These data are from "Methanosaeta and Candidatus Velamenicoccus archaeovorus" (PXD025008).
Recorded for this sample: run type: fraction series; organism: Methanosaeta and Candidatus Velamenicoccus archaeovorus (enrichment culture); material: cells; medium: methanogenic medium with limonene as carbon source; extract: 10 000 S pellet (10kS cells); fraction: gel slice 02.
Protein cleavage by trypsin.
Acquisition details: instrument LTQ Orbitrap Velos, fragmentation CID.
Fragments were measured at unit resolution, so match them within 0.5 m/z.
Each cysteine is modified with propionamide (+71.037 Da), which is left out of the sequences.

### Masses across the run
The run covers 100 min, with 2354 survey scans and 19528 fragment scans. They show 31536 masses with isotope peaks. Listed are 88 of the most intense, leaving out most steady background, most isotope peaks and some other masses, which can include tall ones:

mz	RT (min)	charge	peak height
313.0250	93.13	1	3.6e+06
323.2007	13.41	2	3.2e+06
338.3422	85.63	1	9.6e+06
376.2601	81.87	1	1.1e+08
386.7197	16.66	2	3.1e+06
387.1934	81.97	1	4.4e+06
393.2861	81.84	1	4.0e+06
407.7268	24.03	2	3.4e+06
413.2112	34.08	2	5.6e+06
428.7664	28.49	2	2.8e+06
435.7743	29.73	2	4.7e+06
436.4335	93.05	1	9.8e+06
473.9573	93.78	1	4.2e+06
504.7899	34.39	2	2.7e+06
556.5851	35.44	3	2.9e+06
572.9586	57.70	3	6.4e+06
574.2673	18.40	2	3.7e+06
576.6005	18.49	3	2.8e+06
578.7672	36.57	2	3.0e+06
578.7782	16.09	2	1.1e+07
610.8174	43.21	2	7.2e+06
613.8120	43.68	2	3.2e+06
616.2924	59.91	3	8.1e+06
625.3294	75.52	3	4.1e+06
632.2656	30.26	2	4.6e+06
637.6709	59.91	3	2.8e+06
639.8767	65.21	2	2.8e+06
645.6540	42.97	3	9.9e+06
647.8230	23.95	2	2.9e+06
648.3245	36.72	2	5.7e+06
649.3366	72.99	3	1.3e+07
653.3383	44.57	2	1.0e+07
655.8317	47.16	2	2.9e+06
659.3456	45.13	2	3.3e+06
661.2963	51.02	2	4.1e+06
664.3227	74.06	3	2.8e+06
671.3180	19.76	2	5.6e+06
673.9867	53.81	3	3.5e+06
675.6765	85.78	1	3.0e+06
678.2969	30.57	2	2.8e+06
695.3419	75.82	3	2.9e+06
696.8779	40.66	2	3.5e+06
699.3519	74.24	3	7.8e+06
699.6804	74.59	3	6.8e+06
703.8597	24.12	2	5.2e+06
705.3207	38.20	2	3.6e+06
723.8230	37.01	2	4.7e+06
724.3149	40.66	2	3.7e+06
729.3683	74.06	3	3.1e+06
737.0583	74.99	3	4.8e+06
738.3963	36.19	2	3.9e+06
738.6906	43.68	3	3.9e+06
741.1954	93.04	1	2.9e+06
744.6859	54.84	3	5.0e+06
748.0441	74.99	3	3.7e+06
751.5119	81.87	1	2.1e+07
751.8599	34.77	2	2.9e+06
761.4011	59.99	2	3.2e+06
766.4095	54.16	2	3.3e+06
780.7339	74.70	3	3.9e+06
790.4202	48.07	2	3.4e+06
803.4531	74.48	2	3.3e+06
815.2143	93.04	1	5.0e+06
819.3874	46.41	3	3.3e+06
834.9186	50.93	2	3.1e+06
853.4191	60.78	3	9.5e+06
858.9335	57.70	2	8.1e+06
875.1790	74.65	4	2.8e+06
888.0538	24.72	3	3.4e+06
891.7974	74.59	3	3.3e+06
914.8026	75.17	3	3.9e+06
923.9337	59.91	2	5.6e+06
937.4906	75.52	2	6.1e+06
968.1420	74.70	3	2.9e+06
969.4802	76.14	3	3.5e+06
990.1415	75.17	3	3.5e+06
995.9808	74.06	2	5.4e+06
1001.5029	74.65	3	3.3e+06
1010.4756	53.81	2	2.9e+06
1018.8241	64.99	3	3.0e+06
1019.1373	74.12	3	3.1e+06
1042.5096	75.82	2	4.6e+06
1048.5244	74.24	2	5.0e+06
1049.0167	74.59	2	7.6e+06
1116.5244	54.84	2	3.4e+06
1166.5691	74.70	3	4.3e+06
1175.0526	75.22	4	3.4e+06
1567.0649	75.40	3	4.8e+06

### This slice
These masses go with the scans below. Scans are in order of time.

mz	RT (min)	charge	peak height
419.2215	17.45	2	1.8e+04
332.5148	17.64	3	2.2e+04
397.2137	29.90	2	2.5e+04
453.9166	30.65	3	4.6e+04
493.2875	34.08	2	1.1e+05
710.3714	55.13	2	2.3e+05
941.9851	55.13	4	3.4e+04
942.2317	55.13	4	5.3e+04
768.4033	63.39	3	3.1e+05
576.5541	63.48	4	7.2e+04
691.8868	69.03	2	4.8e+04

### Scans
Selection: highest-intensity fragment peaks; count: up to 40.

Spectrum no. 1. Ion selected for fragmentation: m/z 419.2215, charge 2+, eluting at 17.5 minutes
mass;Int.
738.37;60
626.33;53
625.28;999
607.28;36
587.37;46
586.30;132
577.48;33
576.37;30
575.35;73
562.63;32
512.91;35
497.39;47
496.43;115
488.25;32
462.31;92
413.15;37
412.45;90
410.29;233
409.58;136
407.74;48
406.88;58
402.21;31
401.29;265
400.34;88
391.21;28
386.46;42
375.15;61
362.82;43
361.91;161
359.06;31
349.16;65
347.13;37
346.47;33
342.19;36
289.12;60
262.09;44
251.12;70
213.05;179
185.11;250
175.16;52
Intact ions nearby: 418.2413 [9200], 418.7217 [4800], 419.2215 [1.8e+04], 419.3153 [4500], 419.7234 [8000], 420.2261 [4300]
Explained peaks: 262.09 y2, 496.43 y4, 625.28 y5, 738.37 y6, 213.05 b2, 342.19 b3, 413.15 b4, 607.28 y5-H2O, 185.11 a2, 410.29 parent-H2O^2+, 497.39 y4 M+1, 626.33 y5 M+1
Potential peptides:
* VIEAYDK | very strong, 99%

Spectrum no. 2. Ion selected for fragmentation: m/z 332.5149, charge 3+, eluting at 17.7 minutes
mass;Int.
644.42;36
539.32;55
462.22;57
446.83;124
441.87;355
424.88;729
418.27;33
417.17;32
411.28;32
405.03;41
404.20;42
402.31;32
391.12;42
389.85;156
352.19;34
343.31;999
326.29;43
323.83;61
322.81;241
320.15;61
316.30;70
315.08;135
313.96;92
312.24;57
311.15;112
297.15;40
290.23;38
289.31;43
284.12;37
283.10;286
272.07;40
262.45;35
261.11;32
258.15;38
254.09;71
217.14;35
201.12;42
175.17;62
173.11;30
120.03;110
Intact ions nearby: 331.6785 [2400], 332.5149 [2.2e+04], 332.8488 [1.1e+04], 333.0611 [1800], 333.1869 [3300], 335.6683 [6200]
Explained peaks: 315.08 y5^2+, 424.88 y7^2+, 311.15 b2, 283.10 a2, 343.31 y3 or y6^2+, 120.03 imm F
Potential peptides:
* FYGERPVK | moderate, 80%

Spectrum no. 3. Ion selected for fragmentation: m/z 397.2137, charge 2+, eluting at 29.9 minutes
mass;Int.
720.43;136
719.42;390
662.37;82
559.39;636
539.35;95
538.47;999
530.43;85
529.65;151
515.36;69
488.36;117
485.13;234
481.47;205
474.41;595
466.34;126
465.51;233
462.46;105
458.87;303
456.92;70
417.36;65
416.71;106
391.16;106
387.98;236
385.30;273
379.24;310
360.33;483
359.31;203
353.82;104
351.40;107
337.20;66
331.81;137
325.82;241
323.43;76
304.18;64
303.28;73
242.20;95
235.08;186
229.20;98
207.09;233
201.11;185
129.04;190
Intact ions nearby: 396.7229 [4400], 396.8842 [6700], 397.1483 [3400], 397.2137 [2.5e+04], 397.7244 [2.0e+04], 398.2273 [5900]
Explained peaks: none made
Potential peptides: no confident match

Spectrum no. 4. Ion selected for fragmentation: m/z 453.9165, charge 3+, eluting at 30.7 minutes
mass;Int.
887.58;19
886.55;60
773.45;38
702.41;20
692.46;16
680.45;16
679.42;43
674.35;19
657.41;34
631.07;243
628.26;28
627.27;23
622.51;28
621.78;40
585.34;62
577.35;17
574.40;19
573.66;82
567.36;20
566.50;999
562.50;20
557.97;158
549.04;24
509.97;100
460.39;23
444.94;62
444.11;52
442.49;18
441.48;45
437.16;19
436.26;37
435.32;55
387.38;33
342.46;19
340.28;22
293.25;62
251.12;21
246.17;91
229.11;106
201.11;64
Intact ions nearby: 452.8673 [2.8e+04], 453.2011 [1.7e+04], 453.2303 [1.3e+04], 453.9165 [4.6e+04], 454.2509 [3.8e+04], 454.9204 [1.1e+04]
Explained peaks: 246.17 y2, 460.39 y8^2+, 509.97 y9^2+, 566.50 y10^2+, 631.07 y11^2+, 229.11 b2, 557.97 b10^2+, 201.11 a2
Potential peptides:
* VEIVKVDSEDVK | very strong, 99%

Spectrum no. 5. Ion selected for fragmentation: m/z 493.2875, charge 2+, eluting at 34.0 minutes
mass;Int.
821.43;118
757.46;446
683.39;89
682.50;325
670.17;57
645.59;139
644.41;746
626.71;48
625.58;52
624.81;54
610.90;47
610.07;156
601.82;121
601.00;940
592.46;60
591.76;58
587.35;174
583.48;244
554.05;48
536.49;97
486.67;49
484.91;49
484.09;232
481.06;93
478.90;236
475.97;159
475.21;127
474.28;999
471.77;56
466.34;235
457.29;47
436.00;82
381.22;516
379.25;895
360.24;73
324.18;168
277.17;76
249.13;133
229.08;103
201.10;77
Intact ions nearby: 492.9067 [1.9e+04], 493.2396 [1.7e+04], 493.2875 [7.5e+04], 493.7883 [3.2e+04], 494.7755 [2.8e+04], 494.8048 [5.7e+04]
Explained peaks: 360.24 y3, 474.28 y4, 587.35 y5, 644.41 y6, 757.46 y7, 379.25 y7^2+, 229.08 b2, 457.29 y4-NH3, 324.18 b3-H2O, 381.22 b4-H2O, 821.43 b8-H2O, 201.10 a2, 484.09 parent-H2O^2+, 475.21 y4 M+1, 645.59 y6 M+1
Potential peptides:
* EVLGLNNVK | very strong, 99%

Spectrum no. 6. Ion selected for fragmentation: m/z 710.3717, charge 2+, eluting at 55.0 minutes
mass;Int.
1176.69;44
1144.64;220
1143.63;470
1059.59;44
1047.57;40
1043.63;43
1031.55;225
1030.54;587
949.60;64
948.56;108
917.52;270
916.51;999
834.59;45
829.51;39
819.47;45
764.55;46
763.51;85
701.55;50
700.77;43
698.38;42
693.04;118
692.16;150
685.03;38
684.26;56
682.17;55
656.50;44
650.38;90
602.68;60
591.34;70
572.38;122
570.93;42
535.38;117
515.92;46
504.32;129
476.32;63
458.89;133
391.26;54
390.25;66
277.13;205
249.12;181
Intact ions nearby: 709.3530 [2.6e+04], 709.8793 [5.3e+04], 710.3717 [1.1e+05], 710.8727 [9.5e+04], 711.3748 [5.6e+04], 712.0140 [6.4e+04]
Explained peaks: 591.34 y5, 819.47 y7, 916.51 y8, 458.89 y8^2+, 1030.54 y9, 515.92 y9^2+, 1143.63 y10, 572.38 y10^2+, 277.13 b2, 390.25 b3, 504.32 b4, 829.51 b7, 1043.63 b9, 249.12 a2, 701.55 parent-H2O^2+, 917.52 y8 M+1, 1031.55 y9 M+1, 1144.64 y10 M+1
Potential peptides:
* YIINPLDDVETK | very strong, 99%

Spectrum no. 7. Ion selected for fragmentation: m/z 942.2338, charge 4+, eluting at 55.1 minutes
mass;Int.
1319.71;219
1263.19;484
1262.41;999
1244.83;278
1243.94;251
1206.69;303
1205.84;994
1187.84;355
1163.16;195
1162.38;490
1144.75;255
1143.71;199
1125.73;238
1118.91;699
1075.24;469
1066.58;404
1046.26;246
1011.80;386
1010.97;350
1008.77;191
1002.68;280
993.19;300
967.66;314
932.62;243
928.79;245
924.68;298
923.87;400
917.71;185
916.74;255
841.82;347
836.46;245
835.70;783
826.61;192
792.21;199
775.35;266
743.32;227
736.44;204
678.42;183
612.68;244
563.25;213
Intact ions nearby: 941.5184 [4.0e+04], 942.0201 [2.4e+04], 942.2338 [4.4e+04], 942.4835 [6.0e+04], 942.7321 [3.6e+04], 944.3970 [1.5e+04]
Explained peaks: 967.66 y18^2+, 1118.91 y21^2+, 1162.38 y22^2+, 775.35 y22^3+, 1205.84 y23^2+, 1262.41 y24^2+, 841.82 y24^3+, 1046.26 y30^3+, 743.32 b7, 1143.71 b11, 916.74 b18^2+, 1125.73 b22^2+, 1010.97 y19^2+ or b20^2+, 1075.24 y20^2+ or b21^2+
Potential peptides:
* ITTNEAIGQNTVISSSQSTSETTLEAERVETGVALK at M+1 | strong, 90%

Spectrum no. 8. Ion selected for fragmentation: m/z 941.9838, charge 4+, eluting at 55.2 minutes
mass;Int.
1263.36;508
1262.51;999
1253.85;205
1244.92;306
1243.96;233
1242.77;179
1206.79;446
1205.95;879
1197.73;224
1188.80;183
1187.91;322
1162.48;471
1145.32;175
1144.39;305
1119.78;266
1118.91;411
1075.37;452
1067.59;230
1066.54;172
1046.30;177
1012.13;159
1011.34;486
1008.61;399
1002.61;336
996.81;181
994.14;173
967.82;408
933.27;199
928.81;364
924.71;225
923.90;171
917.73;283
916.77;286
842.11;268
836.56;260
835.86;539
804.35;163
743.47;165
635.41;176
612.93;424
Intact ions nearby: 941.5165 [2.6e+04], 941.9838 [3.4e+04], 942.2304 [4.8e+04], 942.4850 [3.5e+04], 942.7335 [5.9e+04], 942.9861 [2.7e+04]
Explained peaks: 967.82 y18^2+, 1011.34 y19^2+, 1118.91 y21^2+, 1162.48 y22^2+, 1205.95 y23^2+, 804.35 y23^3+, 1262.51 y24^2+, 842.11 y24^3+, 1008.61 y29^3+, 743.47 b7, 1242.77 b12, 916.77 b18^2+, 1075.37 y20^2+ or b21^2+
Potential peptides:
* ITTNEAIGQNTVISSSQSTSETTLEAERVETGVALK | strong, 90%

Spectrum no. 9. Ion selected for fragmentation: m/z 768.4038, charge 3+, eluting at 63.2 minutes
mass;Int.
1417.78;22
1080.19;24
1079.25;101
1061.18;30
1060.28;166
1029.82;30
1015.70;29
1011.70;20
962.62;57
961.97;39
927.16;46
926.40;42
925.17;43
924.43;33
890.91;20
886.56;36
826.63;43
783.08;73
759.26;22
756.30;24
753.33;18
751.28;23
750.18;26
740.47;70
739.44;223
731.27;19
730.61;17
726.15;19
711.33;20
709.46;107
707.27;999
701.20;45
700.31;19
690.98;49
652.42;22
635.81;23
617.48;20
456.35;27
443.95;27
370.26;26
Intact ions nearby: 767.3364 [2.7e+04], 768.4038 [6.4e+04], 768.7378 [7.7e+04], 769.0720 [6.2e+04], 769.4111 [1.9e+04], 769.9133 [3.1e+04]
Explained peaks: 456.35 y4, 739.44 y6, 370.26 y6^2+, 886.56 y7, 443.95 y7^2+, 1015.70 y8, 826.63 y13^2+, 961.97 y16^2+, 1060.28 y18^2+, 707.27 y18^3+, 652.42 b7, 1417.78 b13, 709.46 b13^2+, 783.08 b14^2+, 924.43 b16^2+, 1029.82 b18^2+, 1079.25 b19^2+, 740.47 y6 M+1
Potential peptides:
* IAPVAAEYDKTEEFPWPIVK | very strong, 99%

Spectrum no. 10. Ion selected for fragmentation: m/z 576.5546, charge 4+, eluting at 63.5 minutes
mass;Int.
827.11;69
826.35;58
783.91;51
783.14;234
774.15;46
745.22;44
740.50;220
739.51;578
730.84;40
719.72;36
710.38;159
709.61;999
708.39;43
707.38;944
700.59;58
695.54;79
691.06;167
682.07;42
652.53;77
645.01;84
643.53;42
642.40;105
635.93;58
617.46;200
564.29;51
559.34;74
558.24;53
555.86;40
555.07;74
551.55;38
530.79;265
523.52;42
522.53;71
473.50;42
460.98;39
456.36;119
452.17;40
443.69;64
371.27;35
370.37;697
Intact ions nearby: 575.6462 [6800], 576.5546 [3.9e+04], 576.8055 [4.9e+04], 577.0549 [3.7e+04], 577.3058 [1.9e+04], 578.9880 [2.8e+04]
Same neutral mass as scan 9, in a different charge state and at about the same time. Shared peaks include scan 9's b7, b13^2+, b14^2+, y4, y6, y6^2+ and y18^3+.
Explained peaks: 456.36 y4, 642.40 y5, 739.51 y6, 370.37 y6^2+, 707.38 y18^3+, 652.53 b7, 645.01 b12^2+, 709.61 b13^2+, 783.14 b14^2+, 643.53 y5 M+1, 740.50 y6 M+1
Potential peptides:
* IAPVAAEYDKTEEFPWPIVK | very strong, 99%

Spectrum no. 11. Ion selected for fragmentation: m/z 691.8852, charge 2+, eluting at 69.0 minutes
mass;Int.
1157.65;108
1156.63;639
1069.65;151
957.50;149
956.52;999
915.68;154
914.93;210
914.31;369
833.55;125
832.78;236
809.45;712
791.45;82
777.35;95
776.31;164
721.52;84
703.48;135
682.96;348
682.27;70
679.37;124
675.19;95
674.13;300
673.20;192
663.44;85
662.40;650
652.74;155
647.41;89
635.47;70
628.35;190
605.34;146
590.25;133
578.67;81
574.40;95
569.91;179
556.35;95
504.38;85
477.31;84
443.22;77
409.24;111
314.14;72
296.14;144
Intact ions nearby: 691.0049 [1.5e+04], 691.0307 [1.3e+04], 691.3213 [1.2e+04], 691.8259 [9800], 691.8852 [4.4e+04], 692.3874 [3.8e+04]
Explained peaks: 504.38 y4, 605.34 y5, 662.40 y6, 809.45 y7, 956.52 y8, 1069.65 y9, 1156.63 y10, 635.47 y11^2+, 314.14 b3, 574.40 b5, 721.52 b6, 791.45 y7-H2O, 296.14 b3-H2O, 409.24 b4-H2O, 556.35 b5-H2O, 703.48 b6-H2O, 682.96 parent-H2O^2+, 663.44 y6 M+1, 957.50 y8 M+1, 1157.65 y10 M+1
Potential peptides:
* ILSIFFGTESIR | very strong, 99%

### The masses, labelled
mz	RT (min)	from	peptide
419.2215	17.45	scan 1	VIEAYDK
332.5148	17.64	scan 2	FYGERPVK (uncertain)
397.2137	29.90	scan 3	unlabelled
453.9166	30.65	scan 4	VEIVKVDSEDVK
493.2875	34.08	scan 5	EVLGLNNVK
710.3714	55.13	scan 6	YIINPLDDVETK
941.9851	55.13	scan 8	ITTNEAIGQNTVISSSQSTSETTLEAERVETGVALK
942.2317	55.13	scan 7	ITTNEAIGQNTVISSSQSTSETTLEAERVETGVALK at M+1
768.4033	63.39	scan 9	IAPVAAEYDKTEEFPWPIVK
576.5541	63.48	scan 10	IAPVAAEYDKTEEFPWPIVK
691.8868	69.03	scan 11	ILSIFFGTESIR